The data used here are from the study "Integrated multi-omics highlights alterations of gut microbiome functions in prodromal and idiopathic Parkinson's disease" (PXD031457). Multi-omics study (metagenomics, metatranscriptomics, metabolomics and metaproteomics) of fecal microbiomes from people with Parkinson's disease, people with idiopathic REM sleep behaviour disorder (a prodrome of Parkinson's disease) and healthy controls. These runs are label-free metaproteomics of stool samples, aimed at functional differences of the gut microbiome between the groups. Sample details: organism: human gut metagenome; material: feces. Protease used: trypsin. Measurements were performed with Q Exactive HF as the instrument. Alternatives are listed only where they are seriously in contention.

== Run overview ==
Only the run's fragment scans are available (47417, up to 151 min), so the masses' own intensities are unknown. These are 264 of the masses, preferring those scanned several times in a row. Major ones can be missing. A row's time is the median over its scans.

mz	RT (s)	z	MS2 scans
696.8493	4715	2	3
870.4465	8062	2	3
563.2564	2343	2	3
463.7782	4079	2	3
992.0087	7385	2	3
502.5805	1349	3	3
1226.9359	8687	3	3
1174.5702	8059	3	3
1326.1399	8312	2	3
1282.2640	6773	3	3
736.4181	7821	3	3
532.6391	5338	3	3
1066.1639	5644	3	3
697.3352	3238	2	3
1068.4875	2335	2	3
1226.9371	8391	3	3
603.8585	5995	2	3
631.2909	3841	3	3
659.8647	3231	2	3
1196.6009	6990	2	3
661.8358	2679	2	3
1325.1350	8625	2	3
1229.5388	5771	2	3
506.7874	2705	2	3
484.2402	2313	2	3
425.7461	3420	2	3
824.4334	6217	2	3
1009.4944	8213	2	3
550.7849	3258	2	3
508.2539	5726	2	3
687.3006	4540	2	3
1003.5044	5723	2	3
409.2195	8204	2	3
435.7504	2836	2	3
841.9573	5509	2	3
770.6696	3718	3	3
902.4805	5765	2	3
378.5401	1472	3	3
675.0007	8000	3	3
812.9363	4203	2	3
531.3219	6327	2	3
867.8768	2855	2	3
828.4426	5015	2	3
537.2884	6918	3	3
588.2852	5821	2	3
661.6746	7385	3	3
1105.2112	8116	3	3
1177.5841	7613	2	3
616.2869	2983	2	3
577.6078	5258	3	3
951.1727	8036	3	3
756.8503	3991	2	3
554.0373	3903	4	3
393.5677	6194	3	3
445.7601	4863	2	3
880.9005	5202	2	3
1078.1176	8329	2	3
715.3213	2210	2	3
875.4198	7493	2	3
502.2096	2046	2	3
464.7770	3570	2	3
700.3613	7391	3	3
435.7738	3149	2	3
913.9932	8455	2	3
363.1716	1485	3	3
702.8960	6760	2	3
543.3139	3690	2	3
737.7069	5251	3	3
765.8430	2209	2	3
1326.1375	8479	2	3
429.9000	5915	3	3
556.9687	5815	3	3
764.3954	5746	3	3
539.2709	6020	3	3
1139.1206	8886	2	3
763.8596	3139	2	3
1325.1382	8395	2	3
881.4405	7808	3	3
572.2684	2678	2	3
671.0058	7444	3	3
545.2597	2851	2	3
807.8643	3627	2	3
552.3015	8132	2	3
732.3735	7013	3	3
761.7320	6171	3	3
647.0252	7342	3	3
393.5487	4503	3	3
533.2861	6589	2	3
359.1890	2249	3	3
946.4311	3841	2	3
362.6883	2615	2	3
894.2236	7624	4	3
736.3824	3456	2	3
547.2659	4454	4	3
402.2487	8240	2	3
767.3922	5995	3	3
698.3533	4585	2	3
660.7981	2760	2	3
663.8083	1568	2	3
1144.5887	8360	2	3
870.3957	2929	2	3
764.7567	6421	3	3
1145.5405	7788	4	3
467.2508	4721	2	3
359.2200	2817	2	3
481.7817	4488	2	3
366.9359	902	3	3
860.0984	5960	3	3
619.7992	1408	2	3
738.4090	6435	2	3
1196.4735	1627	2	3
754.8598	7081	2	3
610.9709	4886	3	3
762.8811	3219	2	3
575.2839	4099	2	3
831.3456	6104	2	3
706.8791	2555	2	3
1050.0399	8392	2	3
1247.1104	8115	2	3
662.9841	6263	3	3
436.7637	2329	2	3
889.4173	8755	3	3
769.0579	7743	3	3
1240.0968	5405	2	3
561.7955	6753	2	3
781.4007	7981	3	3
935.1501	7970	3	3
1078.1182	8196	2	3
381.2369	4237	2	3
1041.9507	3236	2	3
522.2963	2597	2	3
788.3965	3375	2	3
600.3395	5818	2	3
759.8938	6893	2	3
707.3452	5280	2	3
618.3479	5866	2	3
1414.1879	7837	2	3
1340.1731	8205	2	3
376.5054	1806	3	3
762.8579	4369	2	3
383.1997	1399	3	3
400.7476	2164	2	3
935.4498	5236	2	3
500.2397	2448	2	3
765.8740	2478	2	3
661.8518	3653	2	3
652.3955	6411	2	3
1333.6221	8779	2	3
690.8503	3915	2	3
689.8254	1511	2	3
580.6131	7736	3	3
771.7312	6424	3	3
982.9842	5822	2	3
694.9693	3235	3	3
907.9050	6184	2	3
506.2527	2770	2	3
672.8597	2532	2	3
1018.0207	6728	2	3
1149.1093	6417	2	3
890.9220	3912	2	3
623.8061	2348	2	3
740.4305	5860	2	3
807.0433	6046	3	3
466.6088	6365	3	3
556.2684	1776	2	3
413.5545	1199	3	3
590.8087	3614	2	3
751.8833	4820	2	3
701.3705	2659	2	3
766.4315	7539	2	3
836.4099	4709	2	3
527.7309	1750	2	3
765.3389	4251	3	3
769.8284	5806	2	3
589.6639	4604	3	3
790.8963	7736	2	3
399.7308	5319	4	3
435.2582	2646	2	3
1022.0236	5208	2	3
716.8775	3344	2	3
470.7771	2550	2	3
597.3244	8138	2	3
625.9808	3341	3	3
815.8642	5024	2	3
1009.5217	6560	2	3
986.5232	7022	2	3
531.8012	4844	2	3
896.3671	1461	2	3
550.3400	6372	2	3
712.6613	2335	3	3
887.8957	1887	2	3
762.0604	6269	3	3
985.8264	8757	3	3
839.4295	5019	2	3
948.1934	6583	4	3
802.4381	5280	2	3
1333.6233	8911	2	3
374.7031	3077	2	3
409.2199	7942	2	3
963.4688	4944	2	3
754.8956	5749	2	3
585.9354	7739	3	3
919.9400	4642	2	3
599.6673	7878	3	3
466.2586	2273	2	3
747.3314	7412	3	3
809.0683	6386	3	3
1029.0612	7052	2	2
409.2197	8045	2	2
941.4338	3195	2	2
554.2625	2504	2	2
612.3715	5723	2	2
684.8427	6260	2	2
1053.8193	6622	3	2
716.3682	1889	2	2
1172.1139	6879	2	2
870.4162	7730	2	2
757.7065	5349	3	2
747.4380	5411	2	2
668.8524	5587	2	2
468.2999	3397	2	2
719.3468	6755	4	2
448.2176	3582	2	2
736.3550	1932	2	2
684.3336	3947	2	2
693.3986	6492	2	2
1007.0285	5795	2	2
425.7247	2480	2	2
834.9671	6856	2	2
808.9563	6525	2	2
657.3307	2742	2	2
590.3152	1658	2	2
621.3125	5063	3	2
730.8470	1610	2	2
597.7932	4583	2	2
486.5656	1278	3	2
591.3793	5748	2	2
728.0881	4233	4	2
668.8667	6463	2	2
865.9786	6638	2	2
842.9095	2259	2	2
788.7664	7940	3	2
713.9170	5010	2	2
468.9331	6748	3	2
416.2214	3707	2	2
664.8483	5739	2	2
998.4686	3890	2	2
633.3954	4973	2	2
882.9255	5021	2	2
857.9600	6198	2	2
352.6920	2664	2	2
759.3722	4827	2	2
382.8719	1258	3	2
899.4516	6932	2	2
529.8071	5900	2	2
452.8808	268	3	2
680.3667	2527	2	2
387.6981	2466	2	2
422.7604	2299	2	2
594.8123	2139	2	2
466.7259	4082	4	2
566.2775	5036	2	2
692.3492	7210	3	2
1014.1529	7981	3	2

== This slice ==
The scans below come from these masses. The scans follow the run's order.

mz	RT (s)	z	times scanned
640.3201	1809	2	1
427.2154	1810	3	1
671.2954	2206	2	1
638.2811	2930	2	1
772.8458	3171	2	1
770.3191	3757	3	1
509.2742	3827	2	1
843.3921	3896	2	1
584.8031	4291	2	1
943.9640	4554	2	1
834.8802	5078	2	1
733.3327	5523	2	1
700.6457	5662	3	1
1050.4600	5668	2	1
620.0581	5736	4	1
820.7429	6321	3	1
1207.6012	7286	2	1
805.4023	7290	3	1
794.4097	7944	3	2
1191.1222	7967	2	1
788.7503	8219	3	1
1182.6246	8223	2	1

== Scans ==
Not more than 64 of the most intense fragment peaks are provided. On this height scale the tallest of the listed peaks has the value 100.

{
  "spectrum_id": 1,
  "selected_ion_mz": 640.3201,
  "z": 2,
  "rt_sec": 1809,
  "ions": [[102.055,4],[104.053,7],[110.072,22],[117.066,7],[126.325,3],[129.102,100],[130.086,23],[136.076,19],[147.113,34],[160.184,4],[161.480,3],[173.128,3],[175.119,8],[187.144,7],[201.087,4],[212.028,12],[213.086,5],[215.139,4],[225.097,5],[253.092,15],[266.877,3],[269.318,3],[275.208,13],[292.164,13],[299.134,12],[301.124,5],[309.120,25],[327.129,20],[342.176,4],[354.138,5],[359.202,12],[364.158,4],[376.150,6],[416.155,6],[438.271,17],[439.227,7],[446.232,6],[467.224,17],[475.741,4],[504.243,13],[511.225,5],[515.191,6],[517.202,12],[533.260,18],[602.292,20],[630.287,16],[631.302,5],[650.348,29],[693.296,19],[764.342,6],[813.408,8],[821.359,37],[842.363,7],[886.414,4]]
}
Interpreted peaks: 147.113 -> y_1 +K | 275.208 -> y_2 +K | 438.271 -> y_3 +Y | 650.348 -> y_5 +PD | 813.408 -> y_6 +Y | 475.741 -> y_7++ +H | 215.139 -> b_2 +IT | 467.224 -> b_4 +DH | 630.287 -> b_5 +Y | 842.363 -> b_7 +PD | 129.102 -> y_1-H2O | 130.086 -> y_1-NH3 | 187.144 -> a_2 | 439.227 -> a_4 | 602.292 -> a_5 | 354.138 -> internal TDH | 376.150 -> internal YPD | 416.155 -> internal DHY | 504.243 -> internal PDYK | 517.202 -> internal TDHY | 110.072 -> immonium H | 136.076 -> immonium Y
Best match: ITDHYPDYKK
Estimated confidence: uncertain
Alternatives: LTDHYPDYKK (uncertain)
I/L variants: identical fragment masses.

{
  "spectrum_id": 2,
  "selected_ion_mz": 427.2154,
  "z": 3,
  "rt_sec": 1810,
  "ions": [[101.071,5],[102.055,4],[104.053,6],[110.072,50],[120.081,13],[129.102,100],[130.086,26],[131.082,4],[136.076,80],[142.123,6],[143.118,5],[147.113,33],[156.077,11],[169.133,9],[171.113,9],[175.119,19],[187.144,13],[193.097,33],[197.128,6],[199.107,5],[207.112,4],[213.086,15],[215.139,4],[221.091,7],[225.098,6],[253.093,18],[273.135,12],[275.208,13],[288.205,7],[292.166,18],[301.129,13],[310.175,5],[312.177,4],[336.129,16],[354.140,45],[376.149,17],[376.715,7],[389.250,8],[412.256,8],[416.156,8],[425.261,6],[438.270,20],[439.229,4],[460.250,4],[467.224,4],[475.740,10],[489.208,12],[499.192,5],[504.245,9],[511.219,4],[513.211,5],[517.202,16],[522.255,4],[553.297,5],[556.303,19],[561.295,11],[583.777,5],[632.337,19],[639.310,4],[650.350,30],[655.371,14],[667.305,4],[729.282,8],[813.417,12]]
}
Interpreted peaks: 147.113 -> y_1 +K | 275.208 -> y_2 +K | 438.270 -> y_3 +Y | 553.297 -> y_4 +D | 650.350 -> y_5 +P | 813.417 -> y_6 +Y | 475.740 -> y_7++ +H | 583.777 -> y_9++ +TD | 215.139 -> b_2 +IT | 467.224 -> b_4 +DH | 129.102 -> y_1-H2O | 130.086 -> y_1-NH3 | 632.337 -> y_5-H2O | 197.128 -> b_2-H2O | 187.144 -> a_2 | 439.229 -> a_4 | 336.129 -> internal TDH-H2O | 354.140 -> internal TDH | 376.149 -> internal YPD | 416.156 -> internal DHY | 504.245 -> internal PDYK | 513.211 -> internal DHYP | 517.202 -> internal TDHY | 110.072 -> immonium H | 136.076 -> immonium Y
Best match: ITDHYPDYKK
Estimated confidence: uncertain
Alternatives: LTDHYPDYKK (uncertain)
I/L variants: identical fragment masses.

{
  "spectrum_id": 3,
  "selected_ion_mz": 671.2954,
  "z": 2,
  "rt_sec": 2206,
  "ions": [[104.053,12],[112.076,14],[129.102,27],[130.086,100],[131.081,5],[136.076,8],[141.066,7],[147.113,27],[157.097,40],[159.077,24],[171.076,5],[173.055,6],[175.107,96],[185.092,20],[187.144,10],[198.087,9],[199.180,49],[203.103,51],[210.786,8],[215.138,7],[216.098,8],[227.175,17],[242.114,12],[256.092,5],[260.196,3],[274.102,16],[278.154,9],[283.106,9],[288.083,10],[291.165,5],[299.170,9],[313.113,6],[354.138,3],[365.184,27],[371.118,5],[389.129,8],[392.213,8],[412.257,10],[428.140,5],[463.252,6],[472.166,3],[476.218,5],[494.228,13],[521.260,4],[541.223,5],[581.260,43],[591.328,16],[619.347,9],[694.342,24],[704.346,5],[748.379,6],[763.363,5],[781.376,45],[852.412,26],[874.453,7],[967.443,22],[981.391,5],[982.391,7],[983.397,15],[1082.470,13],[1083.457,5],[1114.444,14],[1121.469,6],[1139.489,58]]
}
Interpreted peaks: 147.113 -> y_1 +K | 278.154 -> y_2 +M | 365.184 -> y_3 +S | 494.228 -> y_4 +E | 581.260 -> y_5 +S | 694.342 -> y_6 +L | 781.376 -> y_7 +S | 852.412 -> y_8 +A | 967.443 -> y_9 +D | 1082.470 -> y_10 +D | 1139.489 -> y_11 +G | 203.103 -> b_2 +TT | 129.102 -> y_1-H2O | 130.086 -> y_1-NH3 | 476.218 -> y_4-H2O | 763.363 -> y_7-H2O | 1121.469 -> y_11-H2O | 185.092 -> b_2-H2O | 242.114 -> b_3-H2O | 472.166 -> b_5-H2O | 175.107 -> a_2 | 131.081 -> internal TG-CO | 141.066 -> internal TG-H2O | 159.077 -> internal TG | 173.055 -> internal GD | 256.092 -> internal TGD-H2O | 274.102 -> internal TGD | 288.083 -> internal GDD | 389.129 -> internal TGDD | 104.053 -> immonium M
Best match: TTGDDASLSESMK
Estimated confidence: secure
Alternatives: n/a

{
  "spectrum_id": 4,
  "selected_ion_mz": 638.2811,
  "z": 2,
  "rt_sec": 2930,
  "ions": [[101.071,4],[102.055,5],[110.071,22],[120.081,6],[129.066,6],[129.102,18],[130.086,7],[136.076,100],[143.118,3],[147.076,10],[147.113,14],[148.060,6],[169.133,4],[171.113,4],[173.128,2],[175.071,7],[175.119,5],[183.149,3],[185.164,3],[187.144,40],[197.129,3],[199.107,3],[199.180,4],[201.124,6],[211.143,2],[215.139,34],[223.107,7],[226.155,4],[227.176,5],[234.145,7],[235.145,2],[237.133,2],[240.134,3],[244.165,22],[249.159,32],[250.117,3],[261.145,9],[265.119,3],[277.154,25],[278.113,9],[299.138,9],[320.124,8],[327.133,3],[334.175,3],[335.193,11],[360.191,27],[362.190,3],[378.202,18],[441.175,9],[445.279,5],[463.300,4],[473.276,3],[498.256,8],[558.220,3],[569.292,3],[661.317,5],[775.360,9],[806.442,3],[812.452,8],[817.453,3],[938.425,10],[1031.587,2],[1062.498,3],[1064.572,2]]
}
Interpreted peaks: 147.113 -> y_1 +K | 234.145 -> y_2 +S | 335.193 -> y_3 +T | 498.256 -> y_4 +Y | 661.317 -> y_5 +Y | 775.360 -> y_6 +N | 938.425 -> y_7 +Y | 175.071 -> b_2 +SS | 129.102 -> y_1-H2O | 130.086 -> y_1-NH3 | 320.124 -> b_3-H2O | 147.076 -> a_2 | 441.175 -> internal YYN | 136.076 -> immonium Y
Best match: SSYYNYYTSK
Estimated confidence: secure
Alternatives: n/a

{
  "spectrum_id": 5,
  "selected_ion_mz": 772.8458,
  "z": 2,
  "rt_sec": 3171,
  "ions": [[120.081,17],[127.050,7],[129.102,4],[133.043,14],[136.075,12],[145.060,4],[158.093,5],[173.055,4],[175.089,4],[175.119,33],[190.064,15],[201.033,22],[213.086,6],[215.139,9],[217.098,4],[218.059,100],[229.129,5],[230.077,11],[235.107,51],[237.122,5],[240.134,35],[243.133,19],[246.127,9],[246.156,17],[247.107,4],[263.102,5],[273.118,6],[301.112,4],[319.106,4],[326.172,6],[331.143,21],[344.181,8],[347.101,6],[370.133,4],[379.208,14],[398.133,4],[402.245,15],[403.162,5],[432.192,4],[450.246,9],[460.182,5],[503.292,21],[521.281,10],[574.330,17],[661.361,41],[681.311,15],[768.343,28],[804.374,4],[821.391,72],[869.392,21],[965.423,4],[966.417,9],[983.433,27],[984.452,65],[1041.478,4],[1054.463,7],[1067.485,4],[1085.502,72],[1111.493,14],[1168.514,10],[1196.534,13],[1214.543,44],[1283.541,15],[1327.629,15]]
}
Interpreted peaks: 175.119 -> y_1 +R | 246.156 -> y_2 +A | 402.245 -> y_4 +GV | 503.292 -> y_5 +T | 574.330 -> y_6 +A | 661.361 -> y_7 +S | 821.391 -> y_8 +C(cam) | 984.452 -> y_9 +Y | 1085.502 -> y_10 +T | 1214.543 -> y_11 +E | 1327.629 -> y_12 +L | 218.059 -> b_2 +GC(cam) | 331.143 -> b_3 +L | 460.182 -> b_4 +E | 158.093 -> y_1-NH3 | 229.129 -> y_2-NH3 | 1067.485 -> y_10-H2O | 1196.534 -> y_11-H2O | 190.064 -> a_2 | 432.192 -> a_4 | 215.139 -> internal LE-CO | 243.133 -> internal LE | 319.106 -> internal C(cam)SA | 326.172 -> internal LET-H2O | 344.181 -> internal LET | 403.162 -> internal C(cam)LE | 133.043 -> immonium C(cam) | 136.075 -> immonium Y
Best match: GC(cam)LETYC(cam)SATGVAR
Estimated confidence: secure
Alternatives: n/a

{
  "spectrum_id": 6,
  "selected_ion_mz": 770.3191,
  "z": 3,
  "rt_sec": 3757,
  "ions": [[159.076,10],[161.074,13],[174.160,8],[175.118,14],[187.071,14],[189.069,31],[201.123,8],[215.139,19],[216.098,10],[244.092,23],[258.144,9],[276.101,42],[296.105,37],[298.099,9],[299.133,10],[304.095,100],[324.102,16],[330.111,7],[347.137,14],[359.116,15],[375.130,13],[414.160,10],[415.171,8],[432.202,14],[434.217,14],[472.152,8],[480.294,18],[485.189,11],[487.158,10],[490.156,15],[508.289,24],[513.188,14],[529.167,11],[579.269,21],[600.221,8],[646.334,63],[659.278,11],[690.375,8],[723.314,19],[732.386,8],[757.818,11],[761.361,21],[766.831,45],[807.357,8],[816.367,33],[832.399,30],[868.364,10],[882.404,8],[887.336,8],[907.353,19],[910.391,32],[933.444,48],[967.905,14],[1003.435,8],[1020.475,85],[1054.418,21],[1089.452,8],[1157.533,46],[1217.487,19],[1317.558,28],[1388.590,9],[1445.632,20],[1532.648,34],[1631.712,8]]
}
Interpreted peaks: 276.101 -> y_2 +PC(cam) | 432.202 -> y_3 +R | 646.334 -> y_5 +TL | 761.361 -> y_6 +D | 832.399 -> y_7 +A | 933.444 -> y_8 +T | 1020.475 -> y_9 +S | 1157.533 -> y_10 +H | 579.269 -> y_10++ | 1317.558 -> y_11 +C(cam) | 659.278 -> y_11++ | 1388.590 -> y_12 +A | 1445.632 -> y_13 +G | 723.314 -> y_13++ | 1532.648 -> y_14 +S | 766.831 -> y_14++ | 1631.712 -> y_15 +V | 816.367 -> y_15++ | 910.391 -> y_17++ +GM | 967.905 -> y_18++ +D | 1003.435 -> y_19++ +A | 1089.452 -> y_21++ +GD | 189.069 -> b_2 +MG | 304.095 -> b_3 +D | 375.130 -> b_4 +A | 490.156 -> b_5 +D | 415.171 -> y_3-NH3 | 757.818 -> y_14-H2O++ | 807.357 -> y_15-H2O++ | 472.152 -> b_5-H2O | 529.167 -> b_6-H2O | 161.074 -> a_2 | 347.137 -> a_4 | 159.076 -> internal DA-CO | 187.071 -> internal DA | 215.139 -> internal TL | 216.098 -> internal SGA | 244.092 -> internal GDA | 298.099 -> internal C(cam)H | 359.116 -> internal GDAD
Best match: MGDADGMVSGAC(cam)HSTADTLRPC(cam)
Estimated confidence: secure
Alternatives: n/a

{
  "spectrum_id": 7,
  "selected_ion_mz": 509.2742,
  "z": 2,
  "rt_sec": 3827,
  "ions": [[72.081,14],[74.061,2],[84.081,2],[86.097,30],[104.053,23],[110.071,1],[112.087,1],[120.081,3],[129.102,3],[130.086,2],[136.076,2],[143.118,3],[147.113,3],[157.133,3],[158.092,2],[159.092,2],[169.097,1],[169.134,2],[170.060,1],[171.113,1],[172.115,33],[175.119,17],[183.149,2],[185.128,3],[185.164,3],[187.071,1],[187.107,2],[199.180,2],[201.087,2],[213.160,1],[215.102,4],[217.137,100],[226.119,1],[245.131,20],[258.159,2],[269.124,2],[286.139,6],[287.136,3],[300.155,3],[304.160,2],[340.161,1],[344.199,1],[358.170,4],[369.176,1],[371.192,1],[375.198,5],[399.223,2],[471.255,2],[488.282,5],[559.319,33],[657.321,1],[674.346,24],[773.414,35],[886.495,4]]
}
Interpreted peaks: 175.119 -> y_1 +R | 304.160 -> y_2 +E | 674.346 -> y_5 +EQL | 773.414 -> y_6 +V | 886.495 -> y_7 +L | 245.131 -> b_2 +ML | 344.199 -> b_3 +V | 158.092 -> y_1-NH3 | 287.136 -> y_2-NH3 | 657.321 -> y_5-NH3 | 217.137 -> a_2 | 185.164 -> internal LV-CO | 213.160 -> internal LV | 371.192 -> internal EQL | 72.081 -> immonium V | 86.097 -> immonium L/I | 104.053 -> immonium M | 112.087 -> immonium R-NH3
Best match: MLVEQLER
Estimated confidence: favoured
Alternatives: n/a

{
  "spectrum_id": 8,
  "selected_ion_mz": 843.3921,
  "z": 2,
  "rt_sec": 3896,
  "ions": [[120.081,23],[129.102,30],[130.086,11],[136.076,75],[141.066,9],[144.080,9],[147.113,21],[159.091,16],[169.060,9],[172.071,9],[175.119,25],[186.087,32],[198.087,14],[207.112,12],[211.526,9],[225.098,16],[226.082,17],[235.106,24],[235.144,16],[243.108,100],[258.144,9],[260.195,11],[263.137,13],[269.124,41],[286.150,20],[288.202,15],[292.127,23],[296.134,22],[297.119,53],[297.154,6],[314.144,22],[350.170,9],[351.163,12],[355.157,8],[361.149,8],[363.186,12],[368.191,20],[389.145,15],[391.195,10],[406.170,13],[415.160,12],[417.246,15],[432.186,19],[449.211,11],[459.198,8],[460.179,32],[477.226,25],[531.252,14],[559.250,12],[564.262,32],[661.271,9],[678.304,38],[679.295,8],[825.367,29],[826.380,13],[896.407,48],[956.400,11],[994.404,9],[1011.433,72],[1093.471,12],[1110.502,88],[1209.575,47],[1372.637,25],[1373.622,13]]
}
Interpreted peaks: 147.113 -> y_1 +K | 363.186 -> y_3 +SE | 477.226 -> y_4 +N | 564.262 -> y_5 +S | 678.304 -> y_6 +N | 825.367 -> y_7 +F | 896.407 -> y_8 +A | 1011.433 -> y_9 +D | 1110.502 -> y_10 +V | 1372.637 -> y_12 +YV | 186.087 -> b_2 +AN | 243.108 -> b_3 +G | 314.144 -> b_4 +A | 129.102 -> y_1-H2O | 130.086 -> y_1-NH3 | 258.144 -> y_2-H2O | 661.271 -> y_6-NH3 | 994.404 -> y_9-NH3 | 1093.471 -> y_10-NH3 | 169.060 -> b_2-NH3 | 225.098 -> b_3-H2O | 226.082 -> b_3-NH3 | 296.134 -> b_4-H2O | 297.119 -> b_4-NH3 | 459.198 -> b_5-H2O | 460.179 -> b_5-NH3 | 559.250 -> b_6-NH3 | 286.150 -> a_4 | 172.071 -> internal NG | 207.112 -> internal AY-CO | 235.106 -> internal AY | 235.144 -> internal YV-CO | 263.137 -> internal YV | 292.127 -> internal GAY | 391.195 -> internal GAYV | 406.170 -> internal NGAY | 120.081 -> immonium F | 136.076 -> immonium Y
Best match: ANGAYVVDAFNSNSEK
Estimated confidence: secure
Alternatives: n/a

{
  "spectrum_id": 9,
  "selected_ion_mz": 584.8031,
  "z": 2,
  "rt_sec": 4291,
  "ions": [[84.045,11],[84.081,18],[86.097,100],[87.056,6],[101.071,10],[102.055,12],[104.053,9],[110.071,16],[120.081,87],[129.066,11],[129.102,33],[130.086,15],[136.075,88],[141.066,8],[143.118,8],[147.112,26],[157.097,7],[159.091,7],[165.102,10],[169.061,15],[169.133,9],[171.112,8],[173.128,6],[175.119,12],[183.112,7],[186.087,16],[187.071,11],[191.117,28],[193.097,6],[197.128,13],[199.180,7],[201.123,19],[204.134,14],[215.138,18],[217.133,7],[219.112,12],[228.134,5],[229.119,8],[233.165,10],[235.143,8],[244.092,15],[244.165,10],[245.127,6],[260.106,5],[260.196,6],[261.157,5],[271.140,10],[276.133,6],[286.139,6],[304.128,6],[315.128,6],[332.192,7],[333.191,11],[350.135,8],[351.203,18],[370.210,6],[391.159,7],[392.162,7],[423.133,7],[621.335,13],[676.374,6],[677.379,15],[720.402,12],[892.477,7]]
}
Interpreted peaks: 147.112 -> y_1 +K | 204.134 -> y_2 +G | 351.203 -> y_3 +F | 621.335 -> y_6 +GNV | 720.402 -> y_7 +V | 187.071 -> b_2 +EG | 350.135 -> b_3 +Y | 129.102 -> y_1-H2O | 130.086 -> y_1-NH3 | 333.191 -> y_3-H2O | 169.061 -> b_2-H2O | 102.055 -> a_1 | 271.140 -> internal VGN | 370.210 -> internal VVGN | 84.045 -> immonium E-H2O | 84.081 -> immonium K-NH3 | 87.056 -> immonium N | 120.081 -> immonium F | 136.075 -> immonium Y
Best match: EGYVVGNVFGK
Estimated confidence: probable
Alternatives: n/a

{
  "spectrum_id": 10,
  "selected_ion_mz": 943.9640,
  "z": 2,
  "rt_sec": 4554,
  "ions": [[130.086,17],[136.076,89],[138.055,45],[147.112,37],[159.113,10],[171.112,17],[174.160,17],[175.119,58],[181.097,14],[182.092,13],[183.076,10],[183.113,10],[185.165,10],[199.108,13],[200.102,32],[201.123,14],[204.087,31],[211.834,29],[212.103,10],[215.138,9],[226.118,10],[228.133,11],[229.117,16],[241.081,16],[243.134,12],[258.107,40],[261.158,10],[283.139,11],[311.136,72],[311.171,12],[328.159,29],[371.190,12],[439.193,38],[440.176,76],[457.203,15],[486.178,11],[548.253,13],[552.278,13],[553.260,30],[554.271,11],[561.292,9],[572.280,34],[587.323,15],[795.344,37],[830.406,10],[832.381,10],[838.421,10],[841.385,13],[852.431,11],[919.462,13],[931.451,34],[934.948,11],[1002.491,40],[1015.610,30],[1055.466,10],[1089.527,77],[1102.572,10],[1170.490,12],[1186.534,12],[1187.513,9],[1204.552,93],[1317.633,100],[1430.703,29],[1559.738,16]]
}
Interpreted peaks: 175.119 -> y_1 +R | 587.323 -> y_5 | 830.406 -> y_7 +NE | 931.451 -> y_8 +T | 1002.491 -> y_9 +A | 1089.527 -> y_10 +S | 1204.552 -> y_11 +D | 1317.633 -> y_12 +L | 1430.703 -> y_13 +I | 200.102 -> b_2 +QA | 328.159 -> b_3 +Q | 457.203 -> b_4 +E | 1186.534 -> y_11-H2O | 1187.513 -> y_11-NH3 | 182.092 -> b_2-H2O | 183.076 -> b_2-NH3 | 311.136 -> b_3-NH3 | 439.193 -> b_4-H2O | 440.176 -> b_4-NH3 | 552.278 -> b_5-H2O | 553.260 -> b_5-NH3 | 934.948 -> precursor-H2O++ | 201.123 -> internal LD-CO | 215.138 -> internal EI-CO | 228.133 -> internal NL | 229.117 -> internal LD | 243.134 -> internal EI | 258.107 -> internal QE | 371.190 -> internal QEI
Best match: QAQEILDSATNEANNLR
Estimated confidence: secure
Alternatives: n/a

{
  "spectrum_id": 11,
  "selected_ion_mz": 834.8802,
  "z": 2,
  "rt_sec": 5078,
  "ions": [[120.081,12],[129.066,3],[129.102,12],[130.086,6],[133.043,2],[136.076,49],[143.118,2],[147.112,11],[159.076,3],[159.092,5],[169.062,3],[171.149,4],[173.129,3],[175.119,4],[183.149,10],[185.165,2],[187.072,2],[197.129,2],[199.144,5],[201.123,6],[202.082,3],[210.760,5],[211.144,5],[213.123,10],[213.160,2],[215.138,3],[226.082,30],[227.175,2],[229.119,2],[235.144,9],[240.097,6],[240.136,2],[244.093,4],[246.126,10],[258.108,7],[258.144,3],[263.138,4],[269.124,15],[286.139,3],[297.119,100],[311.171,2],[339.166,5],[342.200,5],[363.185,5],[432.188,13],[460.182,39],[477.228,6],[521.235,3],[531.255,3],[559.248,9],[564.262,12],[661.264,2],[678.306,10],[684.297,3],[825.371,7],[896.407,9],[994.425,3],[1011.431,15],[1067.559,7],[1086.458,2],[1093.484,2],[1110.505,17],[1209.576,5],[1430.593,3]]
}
Compared with scan 8, this peptide measures about 17.02 Da lighter. Shared peaks include that scan's y_3, y_4, y_5, y_6, y_7, y_8, y_9 and y_10. Shifted by that mass: that scan's b_2 to 169.062, b_3 to 226.082, b_4 to 297.119.
Interpreted peaks: 147.112 -> y_1 +K | 363.185 -> y_3 +SE | 477.228 -> y_4 +N | 564.262 -> y_5 +S | 678.306 -> y_6 +N | 825.371 -> y_7 +F | 896.407 -> y_8 +A | 1011.431 -> y_9 +D | 1110.505 -> y_10 +V | 1209.576 -> y_11 +V | 169.062 -> b_2 +AN(-nh3) | 226.082 -> b_3 +G | 297.119 -> b_4 +A | 460.182 -> b_5 +Y | 559.248 -> b_6 +V | 129.102 -> y_1-H2O | 130.086 -> y_1-NH3 | 258.144 -> y_2-H2O | 1093.484 -> y_10-NH3 | 269.124 -> a_4 | 432.188 -> a_5 | 531.255 -> a_6 | 129.066 -> internal GA | 159.076 -> internal DA-CO | 171.149 -> internal VV-CO | 187.072 -> internal DA | 199.144 -> internal VV | 202.082 -> internal NS | 235.144 -> internal YV-CO | 263.138 -> internal YV | 286.139 -> internal VDA | 120.081 -> immonium F | 136.076 -> immonium Y
Best match: AN(-nh3)GAYVVDAFNSNSEK
Estimated confidence: favoured
Alternatives: n/a

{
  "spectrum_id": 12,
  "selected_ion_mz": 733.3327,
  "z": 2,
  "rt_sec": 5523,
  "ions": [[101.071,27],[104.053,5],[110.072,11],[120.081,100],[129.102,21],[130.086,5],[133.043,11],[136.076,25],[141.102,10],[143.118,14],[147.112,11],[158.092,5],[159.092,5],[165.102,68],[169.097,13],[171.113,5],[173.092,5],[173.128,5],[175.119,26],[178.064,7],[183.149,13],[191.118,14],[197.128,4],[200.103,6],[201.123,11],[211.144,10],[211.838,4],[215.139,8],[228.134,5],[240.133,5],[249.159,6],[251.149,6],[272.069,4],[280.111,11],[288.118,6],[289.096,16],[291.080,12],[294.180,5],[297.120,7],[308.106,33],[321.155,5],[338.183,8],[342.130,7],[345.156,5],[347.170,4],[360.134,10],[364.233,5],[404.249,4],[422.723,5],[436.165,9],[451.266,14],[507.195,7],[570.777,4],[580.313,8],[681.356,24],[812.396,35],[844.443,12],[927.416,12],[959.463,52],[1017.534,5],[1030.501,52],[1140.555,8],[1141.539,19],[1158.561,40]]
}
Interpreted peaks: 175.119 -> y_1 +R | 338.183 -> y_2 +Y | 451.266 -> y_3 +L | 580.313 -> y_4 +E | 681.356 -> y_5 +T | 812.396 -> y_6 +M | 959.463 -> y_7 +F | 1030.501 -> y_8 +A | 1158.561 -> y_9 +Q | 308.106 -> b_2 +FC(cam) | 436.165 -> b_3 +Q | 158.092 -> y_1-NH3 | 321.155 -> y_2-NH3 | 1140.555 -> y_9-H2O | 1141.539 -> y_9-NH3 | 570.777 -> y_9-H2O++ | 280.111 -> a_2 | 200.103 -> internal QA | 289.096 -> internal C(cam)Q | 347.170 -> internal QAF | 360.134 -> internal C(cam)QA | 101.071 -> immonium Q | 104.053 -> immonium M | 120.081 -> immonium F | 133.043 -> immonium C(cam) | 136.076 -> immonium Y
Best match: FC(cam)QAFMTELYR
Estimated confidence: secure
Alternatives: n/a

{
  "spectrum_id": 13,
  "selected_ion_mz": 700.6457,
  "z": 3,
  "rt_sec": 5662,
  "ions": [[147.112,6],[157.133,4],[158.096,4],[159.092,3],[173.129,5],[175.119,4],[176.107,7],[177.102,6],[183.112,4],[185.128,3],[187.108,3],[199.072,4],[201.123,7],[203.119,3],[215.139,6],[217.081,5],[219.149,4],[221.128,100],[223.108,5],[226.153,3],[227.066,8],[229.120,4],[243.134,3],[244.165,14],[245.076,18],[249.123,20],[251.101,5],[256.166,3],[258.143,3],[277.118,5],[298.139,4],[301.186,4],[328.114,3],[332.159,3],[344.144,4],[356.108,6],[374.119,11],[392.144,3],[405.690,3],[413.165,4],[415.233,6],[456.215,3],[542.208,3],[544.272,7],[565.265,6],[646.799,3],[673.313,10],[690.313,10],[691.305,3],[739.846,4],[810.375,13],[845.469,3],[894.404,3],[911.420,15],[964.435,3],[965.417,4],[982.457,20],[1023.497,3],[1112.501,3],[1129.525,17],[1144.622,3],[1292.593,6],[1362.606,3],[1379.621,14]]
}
Interpreted peaks: 147.112 -> y_1 +K | 244.165 -> y_2 +P | 301.186 -> y_3 +G | 415.233 -> y_4 +N | 544.272 -> y_5 +E | 673.313 -> y_6 +E | 810.375 -> y_7 +H | 405.690 -> y_7++ | 911.420 -> y_8 +T | 456.215 -> y_8++ | 982.457 -> y_9 +A | 1129.525 -> y_10 +F | 565.265 -> y_10++ | 1292.593 -> y_11 +Y | 646.799 -> y_11++ | 1379.621 -> y_12 +S | 690.313 -> y_12++ | 739.846 -> y_13++ +V | 249.123 -> b_2 +TF | 226.153 -> y_2-H2O | 1112.501 -> y_10-NH3 | 1362.606 -> y_12-NH3 | 221.128 -> a_2 | 187.108 -> internal VS | 201.123 -> internal EV-CO | 217.081 -> internal ED-CO | 223.108 -> internal SY-CO | 227.066 -> internal ED-H2O | 229.120 -> internal EV | 245.076 -> internal ED | 251.101 -> internal SY | 277.118 -> internal FE | 344.144 -> internal DEV | 356.108 -> internal EDE-H2O | 374.119 -> internal EDE | 392.144 -> internal FED
Best match: TFEDEVSYFATHEENGPK
Estimated confidence: secure
Alternatives: n/a

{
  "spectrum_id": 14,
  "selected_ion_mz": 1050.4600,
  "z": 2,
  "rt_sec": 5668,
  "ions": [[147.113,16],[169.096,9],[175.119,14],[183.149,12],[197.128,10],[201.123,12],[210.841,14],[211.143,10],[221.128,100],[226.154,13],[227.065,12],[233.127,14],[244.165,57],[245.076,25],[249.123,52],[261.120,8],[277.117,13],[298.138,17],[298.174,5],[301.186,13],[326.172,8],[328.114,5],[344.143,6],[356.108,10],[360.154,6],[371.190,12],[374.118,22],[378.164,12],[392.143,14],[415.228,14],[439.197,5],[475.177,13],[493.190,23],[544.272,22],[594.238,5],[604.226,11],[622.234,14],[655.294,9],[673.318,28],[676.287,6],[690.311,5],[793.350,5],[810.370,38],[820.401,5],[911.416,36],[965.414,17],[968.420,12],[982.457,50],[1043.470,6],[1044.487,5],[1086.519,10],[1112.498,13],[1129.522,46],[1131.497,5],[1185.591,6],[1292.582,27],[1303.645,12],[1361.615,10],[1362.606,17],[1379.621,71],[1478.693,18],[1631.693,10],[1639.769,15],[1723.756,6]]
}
The same neutral mass as scan 13, in a different charge state and at about the same time. The peaks in common include scan 13's y_6, y_7, y_8, y_9, y_10, y_11, y_12 and y_12++.
Interpreted peaks: 147.113 -> y_1 +K | 244.165 -> y_2 +P | 301.186 -> y_3 +G | 415.228 -> y_4 +N | 544.272 -> y_5 +E | 673.318 -> y_6 +E | 810.370 -> y_7 +H | 911.416 -> y_8 +T | 982.457 -> y_9 +A | 1129.522 -> y_10 +F | 1292.582 -> y_11 +Y | 1379.621 -> y_12 +S | 690.311 -> y_12++ | 1478.693 -> y_13 +V | 249.123 -> b_2 +TF | 378.164 -> b_3 +E | 493.190 -> b_4 +D | 622.234 -> b_5 +E | 226.154 -> y_2-H2O | 655.294 -> y_6-H2O | 793.350 -> y_7-NH3 | 965.414 -> y_9-NH3 | 1112.498 -> y_10-NH3 | 1361.615 -> y_12-H2O | 1362.606 -> y_12-NH3 | 360.154 -> b_3-H2O | 475.177 -> b_4-H2O | 604.226 -> b_5-H2O | 968.420 -> b_17-H2O++ | 221.128 -> a_2 | 594.238 -> a_5 | 227.065 -> internal ED-H2O | 245.076 -> internal ED | 277.117 -> internal FE | 344.143 -> internal DEV | 356.108 -> internal EDE-H2O | 374.118 -> internal EDE | 392.143 -> internal FED
Best match: TFEDEVSYFATHEENGPK
Estimated confidence: secure
Alternatives: n/a

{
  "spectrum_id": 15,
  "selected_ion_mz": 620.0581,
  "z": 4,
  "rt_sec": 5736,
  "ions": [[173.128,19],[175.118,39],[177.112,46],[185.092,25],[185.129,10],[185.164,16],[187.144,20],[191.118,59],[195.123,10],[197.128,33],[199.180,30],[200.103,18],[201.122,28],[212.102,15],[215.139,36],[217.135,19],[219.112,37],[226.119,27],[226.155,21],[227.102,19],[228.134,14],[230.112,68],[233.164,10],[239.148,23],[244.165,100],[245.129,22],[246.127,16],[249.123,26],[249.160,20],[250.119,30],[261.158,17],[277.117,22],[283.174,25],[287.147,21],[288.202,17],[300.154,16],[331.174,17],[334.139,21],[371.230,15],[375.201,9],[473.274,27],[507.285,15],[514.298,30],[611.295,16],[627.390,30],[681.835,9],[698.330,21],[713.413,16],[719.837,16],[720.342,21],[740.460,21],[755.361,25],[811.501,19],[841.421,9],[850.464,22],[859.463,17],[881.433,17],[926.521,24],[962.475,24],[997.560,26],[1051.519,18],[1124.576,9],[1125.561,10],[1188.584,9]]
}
Interpreted peaks: 244.165 -> y_2 +PK | 1051.519 -> y_10 | 1188.584 -> y_11 +H | 230.112 -> b_3 +TGA | 226.155 -> y_2-H2O | 859.463 -> y_8-CH4SO | 212.102 -> b_3-H2O
Best match: TGAAFADYGAHIIHGAANAM(ox)YLPK as its M+1 isotope
Estimated confidence: uncertain
Alternatives: n/a

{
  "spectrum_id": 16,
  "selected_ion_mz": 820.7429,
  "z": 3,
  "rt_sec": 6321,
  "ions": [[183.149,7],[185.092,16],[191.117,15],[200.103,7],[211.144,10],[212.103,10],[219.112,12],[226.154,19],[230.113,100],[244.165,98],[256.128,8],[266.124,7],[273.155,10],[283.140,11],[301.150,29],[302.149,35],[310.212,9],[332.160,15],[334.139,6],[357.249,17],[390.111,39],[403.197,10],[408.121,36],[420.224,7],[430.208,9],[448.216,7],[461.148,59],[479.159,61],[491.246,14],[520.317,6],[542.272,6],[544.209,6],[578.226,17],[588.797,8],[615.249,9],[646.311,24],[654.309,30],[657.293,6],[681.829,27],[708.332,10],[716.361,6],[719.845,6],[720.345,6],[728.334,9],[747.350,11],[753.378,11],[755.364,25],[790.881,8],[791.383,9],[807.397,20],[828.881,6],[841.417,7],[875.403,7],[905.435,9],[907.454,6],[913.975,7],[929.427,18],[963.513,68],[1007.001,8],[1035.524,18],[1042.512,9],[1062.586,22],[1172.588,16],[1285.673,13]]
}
Interpreted peaks: 244.165 -> y_2 +PK | 357.249 -> y_3 +L | 520.317 -> y_4 +Y | 1035.524 -> y_10 | 1172.588 -> y_11 +H | 1285.673 -> y_12 +I | 913.975 -> y_17++ | 1007.001 -> y_19++ +AD | 230.113 -> b_3 +TGA | 301.150 -> b_4 +A | 448.216 -> b_5 +F | 905.435 -> b_19++ | 226.154 -> y_2-H2O | 212.103 -> b_3-H2O | 283.140 -> b_4-H2O | 430.208 -> b_5-H2O | 273.155 -> a_4 | 420.224 -> a_5 | 200.103 -> internal GAA | 266.124 -> internal GAH | 334.139 -> internal FAD
Best match: TGAAFADYGAHIIHGAANAMYLPK
Estimated confidence: secure
Alternatives: n/a

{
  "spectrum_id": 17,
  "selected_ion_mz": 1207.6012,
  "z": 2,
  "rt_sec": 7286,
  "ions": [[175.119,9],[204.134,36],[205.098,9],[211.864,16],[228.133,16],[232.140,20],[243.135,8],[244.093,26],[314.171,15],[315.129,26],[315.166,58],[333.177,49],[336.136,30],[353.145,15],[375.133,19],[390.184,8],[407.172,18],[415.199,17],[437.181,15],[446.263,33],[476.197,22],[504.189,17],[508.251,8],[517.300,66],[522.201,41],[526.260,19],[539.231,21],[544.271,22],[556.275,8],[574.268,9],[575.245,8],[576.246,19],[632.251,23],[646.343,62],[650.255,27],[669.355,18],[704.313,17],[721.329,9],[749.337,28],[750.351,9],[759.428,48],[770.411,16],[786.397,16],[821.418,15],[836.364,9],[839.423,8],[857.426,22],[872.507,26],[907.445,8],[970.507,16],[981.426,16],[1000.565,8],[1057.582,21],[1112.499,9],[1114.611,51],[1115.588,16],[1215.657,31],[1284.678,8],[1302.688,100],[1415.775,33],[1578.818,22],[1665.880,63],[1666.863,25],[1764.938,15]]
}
Interpreted peaks: 204.134 -> y_2 +GK | 333.177 -> y_3 +E | 446.263 -> y_4 +I | 517.300 -> y_5 +A | 646.343 -> y_6 +E | 759.428 -> y_7 +L | 872.507 -> y_8 +L | 1000.565 -> y_10 +GA | 1057.582 -> y_11 +G | 1114.611 -> y_12 +G | 1215.657 -> y_13 +T | 1302.688 -> y_14 +S | 1415.775 -> y_15 +I | 1578.818 -> y_16 +Y | 1665.880 -> y_17 +S | 1764.938 -> y_18 +V | 205.098 -> b_2 +FG | 336.136 -> b_3 +M | 407.172 -> b_4 +A | 522.201 -> b_5 +D | 650.255 -> b_6 +Q | 749.337 -> b_7 +V | 836.364 -> b_8 +S | 1112.499 -> b_10 +YI | 315.166 -> y_3-H2O | 1284.678 -> y_14-H2O | 504.189 -> b_5-H2O | 632.251 -> b_6-H2O | 981.426 -> b_9-H2O | 721.329 -> a_7 | 228.133 -> internal QV | 243.135 -> internal LE | 244.093 -> internal DQ | 314.171 -> internal LEA | 315.129 -> internal ADQ | 375.133 -> internal GMAD
Best match: FGMADQVSYISTGGGALLEAIEGK
Estimated confidence: secure
Alternatives: n/a

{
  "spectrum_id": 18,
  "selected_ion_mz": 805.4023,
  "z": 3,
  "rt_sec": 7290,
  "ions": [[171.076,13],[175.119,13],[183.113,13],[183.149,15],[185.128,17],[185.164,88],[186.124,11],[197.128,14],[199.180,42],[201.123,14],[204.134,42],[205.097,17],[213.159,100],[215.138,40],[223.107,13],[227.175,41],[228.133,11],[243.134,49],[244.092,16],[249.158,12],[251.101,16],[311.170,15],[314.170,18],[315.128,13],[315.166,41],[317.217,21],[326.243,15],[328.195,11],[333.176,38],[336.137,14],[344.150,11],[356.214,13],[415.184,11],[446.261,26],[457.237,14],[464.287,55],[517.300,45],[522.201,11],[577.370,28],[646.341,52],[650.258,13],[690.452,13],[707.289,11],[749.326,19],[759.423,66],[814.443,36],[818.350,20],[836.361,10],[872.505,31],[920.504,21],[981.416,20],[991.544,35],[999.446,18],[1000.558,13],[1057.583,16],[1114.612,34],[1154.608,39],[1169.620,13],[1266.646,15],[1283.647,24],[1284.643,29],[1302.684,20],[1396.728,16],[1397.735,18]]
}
Same neutral mass as scan 17, at another charge and at about the same time. Recurring here: scan 17's y_5, y_6, y_7, y_8, y_10, y_11, y_12 and y_14.
Interpreted peaks: 204.134 -> y_2 +GK | 333.176 -> y_3 +E | 446.261 -> y_4 +I | 517.300 -> y_5 +A | 646.341 -> y_6 +E | 759.423 -> y_7 +L | 872.505 -> y_8 +L | 1000.558 -> y_10 +GA | 1057.583 -> y_11 +G | 1114.612 -> y_12 +G | 1302.684 -> y_14 +ST | 205.097 -> b_2 +FG | 336.137 -> b_3 +M | 522.201 -> b_5 +AD | 650.258 -> b_6 +Q | 749.326 -> b_7 +V | 836.361 -> b_8 +S | 186.124 -> y_2-H2O | 315.166 -> y_3-H2O | 818.350 -> b_8-H2O | 981.416 -> b_9-H2O | 314.170 -> internal LEA | 315.128 -> internal ADQ | 356.214 -> internal LLE
Best match: FGMADQVSYISTGGGALLEAIEGK
Estimated confidence: secure
Alternatives: n/a
Likely co-fragmented peptide: VLLEYADDIIFGLK (2+), giving 213.159 -> b_2 | 317.217 -> y_3 | 326.243 -> b_3 | 464.287 -> y_4 | 577.370 -> y_5 | 690.452 -> y_6 | 920.504 -> y_8 | 991.544 -> y_9 | 1154.608 -> y_10 | 1283.647 -> y_11 | 1396.728 -> y_12

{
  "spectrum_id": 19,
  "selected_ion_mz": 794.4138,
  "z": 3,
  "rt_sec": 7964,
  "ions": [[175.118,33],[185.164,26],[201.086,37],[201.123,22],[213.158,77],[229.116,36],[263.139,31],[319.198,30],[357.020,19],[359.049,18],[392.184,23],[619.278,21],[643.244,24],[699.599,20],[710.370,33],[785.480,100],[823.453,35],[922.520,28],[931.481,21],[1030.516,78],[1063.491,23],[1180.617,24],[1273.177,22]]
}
Interpreted peaks: 319.198 -> y_3 +TAK | 710.370 -> y_6 +DYL | 823.453 -> y_7 +I | 922.520 -> y_8 +V | 1180.617 -> y_10 +EE | 213.158 -> b_2 +VI | 1030.516 -> b_10 | 201.123 -> y_2-NH3 | 185.164 -> a_2 | 201.086 -> internal AE | 229.116 -> internal EV
Best match: VIIAM(ox)GSINDVAEEVIDYLTAK as its M+1 isotope
Estimated confidence: probable
Alternatives: n/a

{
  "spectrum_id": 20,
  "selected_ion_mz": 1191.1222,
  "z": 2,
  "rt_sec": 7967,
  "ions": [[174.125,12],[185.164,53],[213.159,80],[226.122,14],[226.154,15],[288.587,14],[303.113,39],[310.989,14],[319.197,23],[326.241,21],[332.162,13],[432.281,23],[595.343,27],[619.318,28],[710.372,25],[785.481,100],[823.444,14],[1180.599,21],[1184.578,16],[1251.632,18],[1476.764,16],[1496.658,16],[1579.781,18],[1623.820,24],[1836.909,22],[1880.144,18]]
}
Interpreted peaks: 319.197 -> y_3 +TAK | 432.281 -> y_4 +L | 595.343 -> y_5 +Y | 710.372 -> y_6 +D | 823.444 -> y_7 +I | 1180.599 -> y_10 +EEV | 1251.632 -> y_11 +A | 1579.781 -> y_14 +NDV | 1836.909 -> y_17 +GSI | 213.159 -> b_2 +VI | 326.241 -> b_3 +I | 185.164 -> a_2 | 332.162 -> internal IAM(ox)
Best match: VIIAM(ox)GSINDVAEEVIDYLTAK as its M+1 isotope
Estimated confidence: secure
Alternatives: n/a

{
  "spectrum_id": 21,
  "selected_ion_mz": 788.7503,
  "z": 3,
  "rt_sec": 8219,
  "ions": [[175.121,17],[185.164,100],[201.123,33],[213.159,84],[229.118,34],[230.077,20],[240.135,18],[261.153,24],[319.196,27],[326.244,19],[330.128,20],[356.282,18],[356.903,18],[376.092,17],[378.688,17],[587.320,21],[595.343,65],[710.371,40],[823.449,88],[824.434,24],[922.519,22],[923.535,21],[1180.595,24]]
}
Interpreted peaks: 319.196 -> y_3 +TAK | 595.343 -> y_5 +YL | 710.371 -> y_6 +D | 823.449 -> y_7 +I | 922.519 -> y_8 +V | 1180.595 -> y_10 +EE | 213.159 -> b_2 +VI | 326.244 -> b_3 +I | 201.123 -> y_2-NH3 | 185.164 -> a_2 | 229.118 -> internal EV | 230.077 -> internal ND | 330.128 -> internal AEE
Best match: VIIAMGSINDVAEEVIDYLTAK
Estimated confidence: probable
Alternatives: n/a

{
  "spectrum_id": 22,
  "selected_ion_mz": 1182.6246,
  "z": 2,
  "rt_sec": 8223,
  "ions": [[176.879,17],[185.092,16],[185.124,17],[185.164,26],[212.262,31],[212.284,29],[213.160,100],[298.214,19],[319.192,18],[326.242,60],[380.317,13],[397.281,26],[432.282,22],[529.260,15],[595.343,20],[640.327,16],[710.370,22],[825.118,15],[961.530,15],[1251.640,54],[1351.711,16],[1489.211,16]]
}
Same neutral mass as scan 21, at another charge and at about the same time. The peaks in common include that scan's b_2, b_3, y_3, y_5 and y_6.
Interpreted peaks: 319.192 -> y_3 +TAK | 432.282 -> y_4 +L | 595.343 -> y_5 +Y | 710.370 -> y_6 +D | 1251.640 -> y_11 | 213.160 -> b_2 +VI | 326.242 -> b_3 +I | 397.281 -> b_4 +A | 185.164 -> a_2 | 298.214 -> internal IIA
Best match: VIIAMGSINDVAEEVIDYLTAK
Estimated confidence: probable
Alternatives: n/a

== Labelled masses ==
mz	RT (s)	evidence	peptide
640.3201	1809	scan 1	ITDHYPDYKK (I or L uncertain)
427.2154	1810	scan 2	ITDHYPDYKK (I or L uncertain)
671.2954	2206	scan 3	TTGDDASLSESMK
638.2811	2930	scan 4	SSYYNYYTSK
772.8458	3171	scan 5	GC(cam)LETYC(cam)SATGVAR
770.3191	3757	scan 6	MGDADGMVSGAC(cam)HSTADTLRPC(cam)
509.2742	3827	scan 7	MLVEQLER (uncertain)
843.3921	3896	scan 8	ANGAYVVDAFNSNSEK
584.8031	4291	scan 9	EGYVVGNVFGK
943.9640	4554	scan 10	QAQEILDSATNEANNLR
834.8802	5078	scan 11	AN(-nh3)GAYVVDAFNSNSEK (uncertain)
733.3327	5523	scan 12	FC(cam)QAFMTELYR
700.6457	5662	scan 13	TFEDEVSYFATHEENGPK
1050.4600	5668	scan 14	TFEDEVSYFATHEENGPK
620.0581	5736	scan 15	TGAAFADYGAHIIHGAANAM(ox)YLPK as its M+1 isotope (uncertain)
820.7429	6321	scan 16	TGAAFADYGAHIIHGAANAMYLPK
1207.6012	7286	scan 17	FGMADQVSYISTGGGALLEAIEGK
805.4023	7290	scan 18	FGMADQVSYISTGGGALLEAIEGK
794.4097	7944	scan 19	VIIAM(ox)GSINDVAEEVIDYLTAK as its M+1 isotope
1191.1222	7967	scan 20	VIIAM(ox)GSINDVAEEVIDYLTAK as its M+1 isotope
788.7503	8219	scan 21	VIIAMGSINDVAEEVIDYLTAK
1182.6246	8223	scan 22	VIIAMGSINDVAEEVIDYLTAK